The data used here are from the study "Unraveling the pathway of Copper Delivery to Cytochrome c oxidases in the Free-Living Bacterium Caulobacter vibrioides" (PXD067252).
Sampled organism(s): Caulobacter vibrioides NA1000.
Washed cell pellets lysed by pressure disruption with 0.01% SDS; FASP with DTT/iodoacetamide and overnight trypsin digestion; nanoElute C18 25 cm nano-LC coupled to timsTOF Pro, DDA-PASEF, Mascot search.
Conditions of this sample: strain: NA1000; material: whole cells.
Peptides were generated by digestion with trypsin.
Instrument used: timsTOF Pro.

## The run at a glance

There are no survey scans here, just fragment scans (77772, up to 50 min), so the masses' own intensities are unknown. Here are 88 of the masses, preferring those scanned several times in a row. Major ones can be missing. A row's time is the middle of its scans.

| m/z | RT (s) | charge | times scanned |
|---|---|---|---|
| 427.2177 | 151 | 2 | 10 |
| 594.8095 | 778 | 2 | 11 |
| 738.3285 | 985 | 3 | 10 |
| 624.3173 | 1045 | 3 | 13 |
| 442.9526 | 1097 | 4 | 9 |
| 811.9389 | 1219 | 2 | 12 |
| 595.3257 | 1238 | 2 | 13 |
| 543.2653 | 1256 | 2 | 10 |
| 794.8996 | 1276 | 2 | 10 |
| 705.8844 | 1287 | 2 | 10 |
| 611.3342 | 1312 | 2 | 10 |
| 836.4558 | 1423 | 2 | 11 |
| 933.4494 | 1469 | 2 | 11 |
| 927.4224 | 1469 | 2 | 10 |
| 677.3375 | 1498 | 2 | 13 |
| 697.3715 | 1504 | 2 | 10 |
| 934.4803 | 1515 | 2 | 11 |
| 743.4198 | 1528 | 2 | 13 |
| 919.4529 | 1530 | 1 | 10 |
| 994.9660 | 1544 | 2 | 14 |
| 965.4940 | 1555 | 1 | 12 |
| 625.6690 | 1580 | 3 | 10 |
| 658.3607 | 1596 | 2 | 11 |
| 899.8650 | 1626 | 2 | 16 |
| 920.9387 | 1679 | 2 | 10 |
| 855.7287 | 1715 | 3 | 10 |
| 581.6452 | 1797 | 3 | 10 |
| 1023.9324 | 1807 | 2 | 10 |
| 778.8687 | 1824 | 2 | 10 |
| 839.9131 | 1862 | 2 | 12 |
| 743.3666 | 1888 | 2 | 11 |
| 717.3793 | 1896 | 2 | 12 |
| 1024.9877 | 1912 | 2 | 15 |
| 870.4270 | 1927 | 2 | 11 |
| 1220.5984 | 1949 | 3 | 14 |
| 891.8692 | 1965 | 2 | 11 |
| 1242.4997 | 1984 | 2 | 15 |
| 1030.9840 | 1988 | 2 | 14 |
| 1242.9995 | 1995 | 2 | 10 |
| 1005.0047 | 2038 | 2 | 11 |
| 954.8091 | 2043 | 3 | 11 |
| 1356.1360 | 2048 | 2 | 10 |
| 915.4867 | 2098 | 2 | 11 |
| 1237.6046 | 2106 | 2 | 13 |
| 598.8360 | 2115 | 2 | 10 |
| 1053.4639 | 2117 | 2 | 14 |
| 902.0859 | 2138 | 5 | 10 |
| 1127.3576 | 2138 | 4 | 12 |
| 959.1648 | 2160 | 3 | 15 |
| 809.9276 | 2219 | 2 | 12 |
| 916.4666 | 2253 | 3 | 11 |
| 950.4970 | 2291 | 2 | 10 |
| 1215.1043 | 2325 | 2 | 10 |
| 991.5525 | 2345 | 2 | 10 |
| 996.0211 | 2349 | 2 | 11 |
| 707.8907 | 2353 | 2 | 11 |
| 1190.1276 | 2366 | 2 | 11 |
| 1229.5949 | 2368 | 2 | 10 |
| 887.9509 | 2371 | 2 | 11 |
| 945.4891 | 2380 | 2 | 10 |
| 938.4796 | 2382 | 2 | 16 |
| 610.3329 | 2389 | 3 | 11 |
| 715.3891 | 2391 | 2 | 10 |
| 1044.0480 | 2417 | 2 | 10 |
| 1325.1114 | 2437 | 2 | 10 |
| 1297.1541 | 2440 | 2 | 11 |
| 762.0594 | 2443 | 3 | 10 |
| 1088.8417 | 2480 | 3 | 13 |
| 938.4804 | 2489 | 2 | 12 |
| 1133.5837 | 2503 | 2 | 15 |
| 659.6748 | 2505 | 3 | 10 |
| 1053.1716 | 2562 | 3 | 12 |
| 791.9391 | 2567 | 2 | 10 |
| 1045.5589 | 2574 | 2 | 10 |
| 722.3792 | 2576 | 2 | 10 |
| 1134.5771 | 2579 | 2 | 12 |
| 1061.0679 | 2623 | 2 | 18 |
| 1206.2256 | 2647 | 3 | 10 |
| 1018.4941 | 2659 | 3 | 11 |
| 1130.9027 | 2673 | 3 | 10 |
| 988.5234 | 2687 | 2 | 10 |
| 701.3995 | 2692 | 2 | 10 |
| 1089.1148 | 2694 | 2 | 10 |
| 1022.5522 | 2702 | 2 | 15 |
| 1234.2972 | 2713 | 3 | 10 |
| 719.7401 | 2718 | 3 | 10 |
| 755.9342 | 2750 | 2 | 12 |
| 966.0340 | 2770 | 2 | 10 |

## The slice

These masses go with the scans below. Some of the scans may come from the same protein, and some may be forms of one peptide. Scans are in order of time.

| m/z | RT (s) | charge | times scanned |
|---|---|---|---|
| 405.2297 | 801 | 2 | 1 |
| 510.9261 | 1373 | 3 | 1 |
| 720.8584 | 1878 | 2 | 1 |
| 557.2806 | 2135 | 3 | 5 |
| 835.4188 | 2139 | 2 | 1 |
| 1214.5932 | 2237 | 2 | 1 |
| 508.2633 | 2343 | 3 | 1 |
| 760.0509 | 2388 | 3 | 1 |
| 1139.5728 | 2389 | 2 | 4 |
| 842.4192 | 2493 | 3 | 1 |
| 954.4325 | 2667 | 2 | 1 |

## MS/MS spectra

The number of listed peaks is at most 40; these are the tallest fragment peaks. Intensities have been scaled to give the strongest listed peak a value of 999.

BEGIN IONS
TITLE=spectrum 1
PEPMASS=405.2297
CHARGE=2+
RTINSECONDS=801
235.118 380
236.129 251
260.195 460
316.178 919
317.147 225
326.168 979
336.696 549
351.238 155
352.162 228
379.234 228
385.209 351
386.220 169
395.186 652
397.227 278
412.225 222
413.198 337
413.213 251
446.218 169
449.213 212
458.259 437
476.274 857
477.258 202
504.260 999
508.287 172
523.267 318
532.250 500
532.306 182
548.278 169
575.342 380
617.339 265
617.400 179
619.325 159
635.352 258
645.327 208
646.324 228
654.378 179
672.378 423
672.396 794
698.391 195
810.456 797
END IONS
Sequence: HPVESLK (high)
Explained peaks:
PVE internal: 326.168
b3-H2O: 316.178
y4: 476.274
y6: 672.396
y6++: 336.696
b5-H2O: 532.250
y2: 260.195
y4-H2O: 458.259
b2: 235.118
y5: 575.342
b6-H2O: 645.327
y6-H2O: 654.378

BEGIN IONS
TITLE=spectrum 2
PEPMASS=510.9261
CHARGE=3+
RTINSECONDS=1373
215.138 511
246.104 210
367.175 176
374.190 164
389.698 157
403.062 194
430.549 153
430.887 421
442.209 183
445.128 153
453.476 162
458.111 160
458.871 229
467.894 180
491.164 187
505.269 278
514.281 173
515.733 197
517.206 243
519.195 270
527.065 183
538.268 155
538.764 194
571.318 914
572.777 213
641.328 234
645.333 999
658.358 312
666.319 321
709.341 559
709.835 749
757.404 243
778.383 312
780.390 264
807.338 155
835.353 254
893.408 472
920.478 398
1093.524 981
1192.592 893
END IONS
Sequence: LSGTDHYVSPAVER (high)
Explained peaks:
y5: 571.318
y13++: 709.341
y8: 920.478
y6: 658.358
y6-NH3: 641.328
Likely co-fragmented peptide: LEPVTVDHHDELK, 3+, precursor 511.26. Ions: y6 778.383, y7 893.408, y9 1093.524, y10 1192.592

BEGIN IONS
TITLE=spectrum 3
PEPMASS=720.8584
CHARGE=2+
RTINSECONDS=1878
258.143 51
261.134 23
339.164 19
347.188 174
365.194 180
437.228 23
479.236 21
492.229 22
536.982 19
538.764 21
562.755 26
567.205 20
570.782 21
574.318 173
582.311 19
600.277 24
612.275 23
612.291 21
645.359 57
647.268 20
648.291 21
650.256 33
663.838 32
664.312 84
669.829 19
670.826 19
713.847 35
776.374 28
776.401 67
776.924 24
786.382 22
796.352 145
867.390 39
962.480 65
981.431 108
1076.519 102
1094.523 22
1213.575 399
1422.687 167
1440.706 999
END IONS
Sequence: NLHNWMAGGIAEK (very high)
Explained peaks:
precursor: 1440.706
y11: 1213.575
b3: 365.194
y3: 347.188
y6: 574.318
b6: 796.352
b9: 981.431
y10: 1076.519
y8: 776.401
y9: 962.480
y7: 645.359
y2-H2O: 258.143
b7: 867.390
y12++: 663.838
b10: 1094.523
b4: 479.236
y10++: 538.764
b5-NH3: 648.291

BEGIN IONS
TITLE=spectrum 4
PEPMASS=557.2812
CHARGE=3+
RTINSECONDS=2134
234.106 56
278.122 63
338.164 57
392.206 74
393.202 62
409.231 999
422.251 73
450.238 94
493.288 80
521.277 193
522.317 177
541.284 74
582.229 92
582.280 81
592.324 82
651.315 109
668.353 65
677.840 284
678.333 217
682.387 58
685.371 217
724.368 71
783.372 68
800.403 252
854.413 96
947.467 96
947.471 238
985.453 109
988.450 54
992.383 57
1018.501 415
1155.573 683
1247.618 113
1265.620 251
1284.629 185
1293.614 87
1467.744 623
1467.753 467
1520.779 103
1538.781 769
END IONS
Sequence: MALAQHAFDYLPHR (very high)
Explained peaks:
y3: 409.231
y13: 1538.781
y9: 1155.573
y12: 1467.753
y8: 1018.501
y11++: 677.840
y6: 800.403
y10-H2O: 1265.620
y7: 947.471
y5: 685.371
y4: 522.317
b9: 985.453
y13-H2O: 1520.779
y3-NH3: 392.206
y6-NH3: 783.372
y5-NH3: 668.353

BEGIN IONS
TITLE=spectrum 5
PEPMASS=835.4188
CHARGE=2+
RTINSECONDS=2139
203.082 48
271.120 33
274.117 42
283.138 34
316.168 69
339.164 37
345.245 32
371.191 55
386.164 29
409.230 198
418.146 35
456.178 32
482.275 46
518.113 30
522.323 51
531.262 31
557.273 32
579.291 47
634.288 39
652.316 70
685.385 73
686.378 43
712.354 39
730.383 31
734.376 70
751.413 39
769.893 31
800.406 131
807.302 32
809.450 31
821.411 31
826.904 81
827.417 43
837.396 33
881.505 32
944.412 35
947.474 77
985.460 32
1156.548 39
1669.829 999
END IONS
The same neutral mass as scan 4, at another charge and at about the same time. Shared peaks include scan 4's b9, y3, y4, y5, y6 and y7.
Sequence: MALAQHAFDYLPHR (very high)
Explained peaks:
precursor: 1669.829
y3: 409.230
y6: 800.406
precursor-NH3++: 826.904
y7: 947.474
y5: 685.385
b6: 652.316
y12++: 734.376
b3: 316.168
y4: 522.323
b2: 203.082
b9: 985.460
y13++: 769.893

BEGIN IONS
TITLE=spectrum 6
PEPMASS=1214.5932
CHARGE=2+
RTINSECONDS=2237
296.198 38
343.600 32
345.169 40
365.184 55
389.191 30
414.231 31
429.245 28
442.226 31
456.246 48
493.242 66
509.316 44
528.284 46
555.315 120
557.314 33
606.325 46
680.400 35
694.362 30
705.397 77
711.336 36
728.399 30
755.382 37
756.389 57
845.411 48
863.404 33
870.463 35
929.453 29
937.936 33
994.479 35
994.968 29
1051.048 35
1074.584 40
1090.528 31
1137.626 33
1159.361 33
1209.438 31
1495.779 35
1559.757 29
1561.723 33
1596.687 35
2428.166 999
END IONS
Sequence: VQDVLAEDGYVQQDYVIQM[Oxidation]AK (high)
Explained peaks:
precursor: 2428.166
b5: 555.315
y6: 705.397
y4: 493.242
y3: 365.184
y5: 606.325
b7: 755.382
a4: 414.231
b4: 442.226
y4-CH4SO: 429.245

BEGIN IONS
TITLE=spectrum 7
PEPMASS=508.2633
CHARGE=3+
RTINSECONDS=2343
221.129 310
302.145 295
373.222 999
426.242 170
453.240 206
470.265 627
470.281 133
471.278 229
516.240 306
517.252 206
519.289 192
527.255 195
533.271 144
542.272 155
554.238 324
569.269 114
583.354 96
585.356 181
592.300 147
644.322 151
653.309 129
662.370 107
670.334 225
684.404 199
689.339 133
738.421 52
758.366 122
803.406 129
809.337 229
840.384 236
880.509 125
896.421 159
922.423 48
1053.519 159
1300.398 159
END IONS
Sequence: DHPFGVWTLPPTR (very high)
Explained peaks:
y3: 373.222
y4: 470.265
b5: 554.238
y4-NH3: 453.240
y6: 684.404
b9++: 527.255
b9: 1053.519
b6: 653.309
y5: 583.354
b8-H2O: 922.423

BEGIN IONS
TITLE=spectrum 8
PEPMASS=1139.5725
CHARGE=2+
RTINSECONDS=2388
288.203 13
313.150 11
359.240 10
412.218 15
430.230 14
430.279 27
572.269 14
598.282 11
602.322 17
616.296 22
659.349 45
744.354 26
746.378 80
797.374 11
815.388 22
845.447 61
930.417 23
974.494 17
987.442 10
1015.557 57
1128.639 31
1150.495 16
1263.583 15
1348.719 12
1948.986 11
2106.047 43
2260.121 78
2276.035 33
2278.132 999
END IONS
Sequence: TAGTVGEQADGYLGIVSGGDAALR (very high)
Explained peaks:
precursor: 2278.132
y8: 746.378
y9: 845.447
y11: 1015.557
y7: 659.349
y22: 2106.047
y12: 1128.639
y4: 430.279
b8: 744.354
b10: 930.417
b9: 815.388
b7: 616.296
y20++: 974.494
y6: 602.322
b12: 1150.495
b5-H2O: 412.218
b13: 1263.583
b5: 430.230
y2: 288.203
y14: 1348.719
b9-H2O: 797.374
b4-H2O: 313.150
b7-H2O: 598.282
b11: 987.442
y3: 359.240

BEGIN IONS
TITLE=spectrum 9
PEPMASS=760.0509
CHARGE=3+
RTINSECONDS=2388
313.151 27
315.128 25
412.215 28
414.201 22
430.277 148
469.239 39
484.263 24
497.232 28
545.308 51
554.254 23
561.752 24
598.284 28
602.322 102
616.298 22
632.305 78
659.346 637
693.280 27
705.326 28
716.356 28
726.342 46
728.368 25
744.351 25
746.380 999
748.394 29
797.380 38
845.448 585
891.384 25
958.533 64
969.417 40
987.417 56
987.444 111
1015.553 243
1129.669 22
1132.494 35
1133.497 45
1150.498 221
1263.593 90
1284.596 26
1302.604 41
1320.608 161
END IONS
Same neutral mass as scan 8, in a different charge state and at about the same time. Shared peaks include that scan's b12, b13, y4, y6, y7, y8, y9 and y11.
Sequence: TAGTVGEQADGYLGIVSGGDAALR (very high)
Explained peaks:
y8: 746.380
y7: 659.346
y9: 845.448
y11: 1015.553
b12: 1150.498
b14: 1320.608
y4: 430.277
b11: 987.444
y6: 602.322
b13: 1263.593
y10: 958.533
y5: 545.308
b8-H2O: 726.342
b12-H2O 13C: 1133.497
b14-H2O: 1302.604
b11-H2O: 969.417
b6-H2O: 469.239
b9-H2O: 797.380
b12-H2O: 1132.494
a8: 716.356
b5-H2O: 412.215
b7-H2O: 598.284
b4-H2O: 313.151
b8: 744.351
GEQ internal: 315.128
y8-H2O: 728.368
b7: 616.298
VGEQ internal: 414.201

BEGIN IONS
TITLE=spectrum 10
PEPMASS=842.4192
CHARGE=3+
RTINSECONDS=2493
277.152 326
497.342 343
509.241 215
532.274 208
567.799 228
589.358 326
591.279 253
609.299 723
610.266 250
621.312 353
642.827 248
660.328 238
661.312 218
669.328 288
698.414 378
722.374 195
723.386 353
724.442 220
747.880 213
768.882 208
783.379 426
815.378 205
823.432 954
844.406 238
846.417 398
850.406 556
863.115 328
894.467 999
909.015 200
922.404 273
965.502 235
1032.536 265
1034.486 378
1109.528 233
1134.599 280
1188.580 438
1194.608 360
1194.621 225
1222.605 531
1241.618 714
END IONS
Sequence: LYEAMLETTGPADPAAATIVDGYR (high)
Explained peaks:
y8: 894.467
y7: 823.432
y5: 609.299
b7: 850.406
b11-H2O: 1188.580
b9-H2O: 1034.486
b2: 277.152
y5-H2O: 591.279
y13++: 660.328
y9: 965.502
b10: 1109.528
y6: 722.374

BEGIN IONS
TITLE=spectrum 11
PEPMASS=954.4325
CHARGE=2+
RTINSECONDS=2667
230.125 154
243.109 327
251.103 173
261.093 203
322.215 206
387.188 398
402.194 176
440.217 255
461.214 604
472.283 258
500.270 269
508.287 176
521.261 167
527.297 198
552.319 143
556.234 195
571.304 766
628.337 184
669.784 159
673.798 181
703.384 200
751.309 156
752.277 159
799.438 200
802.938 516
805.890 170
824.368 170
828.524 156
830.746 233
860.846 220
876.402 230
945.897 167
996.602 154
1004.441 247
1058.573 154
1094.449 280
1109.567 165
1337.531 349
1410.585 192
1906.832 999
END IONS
Sequence: ASLDLAGWEEM[Oxidation]DIFAHS (high)
Explained peaks:
b6: 571.304
y4: 461.214
b4: 387.188
y11: 1337.531
y2: 243.109
y9: 1094.449
b5: 500.270
b7: 628.337
precursor-NH3++: 945.897

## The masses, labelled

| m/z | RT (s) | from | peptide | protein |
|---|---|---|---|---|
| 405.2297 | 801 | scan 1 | HPVESLK | Methyltransferase (A0A0H3C9K3) |
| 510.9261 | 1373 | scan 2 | LSGTDHYVSPAVER | histidine kinase (A0A0H3C6D3) |
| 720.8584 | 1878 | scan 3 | NLHNWMAGGIAEK | Methyltransferase (A0A0H3C9K3) |
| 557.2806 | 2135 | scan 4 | MALAQHAFDYLPHR | Ribonuclease D (A0A0H3CFR3) |
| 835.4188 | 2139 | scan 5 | MALAQHAFDYLPHR | Ribonuclease D (A0A0H3CFR3) |
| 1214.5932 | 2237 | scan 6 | VQDVLAEDGYVQQDYVIQM[Oxidation]AK | Methyltransferase (A0A0H3C9K3) |
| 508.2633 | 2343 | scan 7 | DHPFGVWTLPPTR | Methyltransferase (A0A0H3C9K3) |
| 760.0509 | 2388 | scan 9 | TAGTVGEQADGYLGIVSGGDAALR | DUF1318 domain-containing protein (A0A0H3CDZ2) |
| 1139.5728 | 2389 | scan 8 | TAGTVGEQADGYLGIVSGGDAALR | DUF1318 domain-containing protein (A0A0H3CDZ2) |
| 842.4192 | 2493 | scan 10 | LYEAMLETTGPADPAAATIVDGYR | Methyltransferase (A0A0H3C9K3) |
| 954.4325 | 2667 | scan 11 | ASLDLAGWEEM[Oxidation]DIFAHS | Ribonuclease D (A0A0H3CFR3) |

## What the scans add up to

- Scans 1, 3, 6, 7 and 10: 5 peptides of Methyltransferase (CCNA_02339, A0A0H3C9K3). These scans cover residues 68-74, 109-132, 171-183, 210-230 and 251-263 of its 298 residues.
- Scans 4, 5 and 11: 2 peptides of Ribonuclease D (CCNA_03717, A0A0H3CFR3). These scans cover residues 175-205 of its 205 residues.